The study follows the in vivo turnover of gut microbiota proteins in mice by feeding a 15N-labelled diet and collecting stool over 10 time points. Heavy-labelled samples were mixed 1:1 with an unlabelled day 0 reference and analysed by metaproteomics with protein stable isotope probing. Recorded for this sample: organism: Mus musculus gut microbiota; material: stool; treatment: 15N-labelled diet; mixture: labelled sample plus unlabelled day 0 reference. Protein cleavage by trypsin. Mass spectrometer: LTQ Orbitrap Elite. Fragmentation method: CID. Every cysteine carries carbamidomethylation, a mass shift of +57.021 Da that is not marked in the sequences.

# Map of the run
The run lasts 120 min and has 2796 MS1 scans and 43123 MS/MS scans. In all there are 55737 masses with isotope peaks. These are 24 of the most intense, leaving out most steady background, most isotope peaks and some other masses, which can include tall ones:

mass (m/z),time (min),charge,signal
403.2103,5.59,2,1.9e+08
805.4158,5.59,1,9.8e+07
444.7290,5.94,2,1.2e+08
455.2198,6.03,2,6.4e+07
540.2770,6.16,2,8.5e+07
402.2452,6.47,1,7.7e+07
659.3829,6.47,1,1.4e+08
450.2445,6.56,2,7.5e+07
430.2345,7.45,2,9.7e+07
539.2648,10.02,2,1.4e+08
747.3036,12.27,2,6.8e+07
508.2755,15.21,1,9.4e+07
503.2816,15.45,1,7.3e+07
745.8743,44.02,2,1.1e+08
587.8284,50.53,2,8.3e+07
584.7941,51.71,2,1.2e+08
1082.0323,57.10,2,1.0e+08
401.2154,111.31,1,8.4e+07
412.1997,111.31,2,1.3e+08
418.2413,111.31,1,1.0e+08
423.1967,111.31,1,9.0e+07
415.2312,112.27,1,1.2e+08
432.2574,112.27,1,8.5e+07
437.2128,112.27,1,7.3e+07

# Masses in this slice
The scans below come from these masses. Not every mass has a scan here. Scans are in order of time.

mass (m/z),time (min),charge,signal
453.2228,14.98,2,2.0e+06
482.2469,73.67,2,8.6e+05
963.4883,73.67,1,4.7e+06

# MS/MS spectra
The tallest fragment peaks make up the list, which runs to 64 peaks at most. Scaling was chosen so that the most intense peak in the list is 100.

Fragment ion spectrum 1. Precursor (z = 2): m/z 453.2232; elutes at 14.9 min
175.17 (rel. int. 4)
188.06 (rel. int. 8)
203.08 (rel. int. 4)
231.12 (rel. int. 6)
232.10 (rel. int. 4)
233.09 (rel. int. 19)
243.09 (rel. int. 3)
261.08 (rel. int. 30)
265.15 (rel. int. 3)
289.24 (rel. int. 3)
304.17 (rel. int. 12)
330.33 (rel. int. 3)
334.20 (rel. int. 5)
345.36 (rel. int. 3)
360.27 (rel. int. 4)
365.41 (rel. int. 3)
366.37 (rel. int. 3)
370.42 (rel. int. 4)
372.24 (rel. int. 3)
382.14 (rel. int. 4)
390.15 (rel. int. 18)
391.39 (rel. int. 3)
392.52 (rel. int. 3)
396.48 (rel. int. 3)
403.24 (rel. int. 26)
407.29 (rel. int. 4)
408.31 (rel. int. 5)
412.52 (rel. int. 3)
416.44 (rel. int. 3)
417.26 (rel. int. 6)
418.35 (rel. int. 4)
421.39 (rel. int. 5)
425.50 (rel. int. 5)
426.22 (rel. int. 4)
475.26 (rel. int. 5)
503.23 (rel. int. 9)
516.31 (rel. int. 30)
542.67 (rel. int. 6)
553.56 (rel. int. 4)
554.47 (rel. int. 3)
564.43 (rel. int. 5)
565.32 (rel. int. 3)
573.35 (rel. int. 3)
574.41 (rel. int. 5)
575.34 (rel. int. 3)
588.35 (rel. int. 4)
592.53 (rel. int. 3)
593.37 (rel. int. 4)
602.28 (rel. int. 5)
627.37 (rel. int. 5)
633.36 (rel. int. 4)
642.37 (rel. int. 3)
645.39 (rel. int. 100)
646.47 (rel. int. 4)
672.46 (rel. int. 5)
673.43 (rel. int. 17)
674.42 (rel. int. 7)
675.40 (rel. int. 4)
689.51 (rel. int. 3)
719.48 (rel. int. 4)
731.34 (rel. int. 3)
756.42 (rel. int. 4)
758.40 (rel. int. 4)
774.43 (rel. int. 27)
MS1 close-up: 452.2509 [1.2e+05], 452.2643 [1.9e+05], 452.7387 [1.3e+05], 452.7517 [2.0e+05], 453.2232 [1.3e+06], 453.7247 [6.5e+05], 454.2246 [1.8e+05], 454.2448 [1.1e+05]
Match: MEEVLER [30%] / MEEILDR [30%] / MEELVER [30%]
Identified fragments (first sequence):
a2	233.09
b2	261.08
y2	304.17
y4	516.31
b5	602.28
b6	731.34
y6	774.43

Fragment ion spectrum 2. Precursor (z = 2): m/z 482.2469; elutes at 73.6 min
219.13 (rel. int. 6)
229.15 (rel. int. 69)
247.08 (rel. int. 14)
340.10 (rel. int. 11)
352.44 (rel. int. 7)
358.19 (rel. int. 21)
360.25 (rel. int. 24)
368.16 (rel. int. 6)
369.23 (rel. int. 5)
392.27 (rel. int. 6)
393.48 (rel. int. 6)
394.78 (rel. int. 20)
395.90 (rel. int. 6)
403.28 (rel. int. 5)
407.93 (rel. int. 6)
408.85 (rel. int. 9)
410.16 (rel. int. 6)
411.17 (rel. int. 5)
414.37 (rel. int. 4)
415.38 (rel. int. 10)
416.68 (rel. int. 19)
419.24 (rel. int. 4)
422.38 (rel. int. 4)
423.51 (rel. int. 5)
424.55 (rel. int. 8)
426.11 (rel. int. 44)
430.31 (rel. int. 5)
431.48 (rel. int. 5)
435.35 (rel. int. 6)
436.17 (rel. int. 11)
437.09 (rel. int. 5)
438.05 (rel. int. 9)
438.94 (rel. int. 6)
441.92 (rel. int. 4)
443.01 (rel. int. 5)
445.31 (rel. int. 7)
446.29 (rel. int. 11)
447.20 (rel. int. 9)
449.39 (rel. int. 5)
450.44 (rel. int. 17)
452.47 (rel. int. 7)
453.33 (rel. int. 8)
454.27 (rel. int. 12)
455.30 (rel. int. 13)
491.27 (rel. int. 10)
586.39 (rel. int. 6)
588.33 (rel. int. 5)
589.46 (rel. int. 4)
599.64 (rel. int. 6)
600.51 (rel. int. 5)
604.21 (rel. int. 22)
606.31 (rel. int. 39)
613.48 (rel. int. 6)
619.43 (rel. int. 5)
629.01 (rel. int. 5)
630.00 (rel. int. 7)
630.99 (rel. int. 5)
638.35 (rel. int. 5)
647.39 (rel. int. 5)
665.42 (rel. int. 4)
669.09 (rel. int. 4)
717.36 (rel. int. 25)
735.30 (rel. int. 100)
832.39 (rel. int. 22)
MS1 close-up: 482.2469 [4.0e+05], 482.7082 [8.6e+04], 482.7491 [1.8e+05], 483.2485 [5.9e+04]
Match: VFLMDEPL [99%]
Identified fragments:
y2	229.15
y3	358.19
b4	491.27
b5	606.31
y6	717.36
b7	832.39

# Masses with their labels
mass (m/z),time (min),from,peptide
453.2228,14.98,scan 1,MEEVLER (only a guess)
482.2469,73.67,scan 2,VFLMDEPL
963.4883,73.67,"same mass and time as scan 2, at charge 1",VFLMDEPL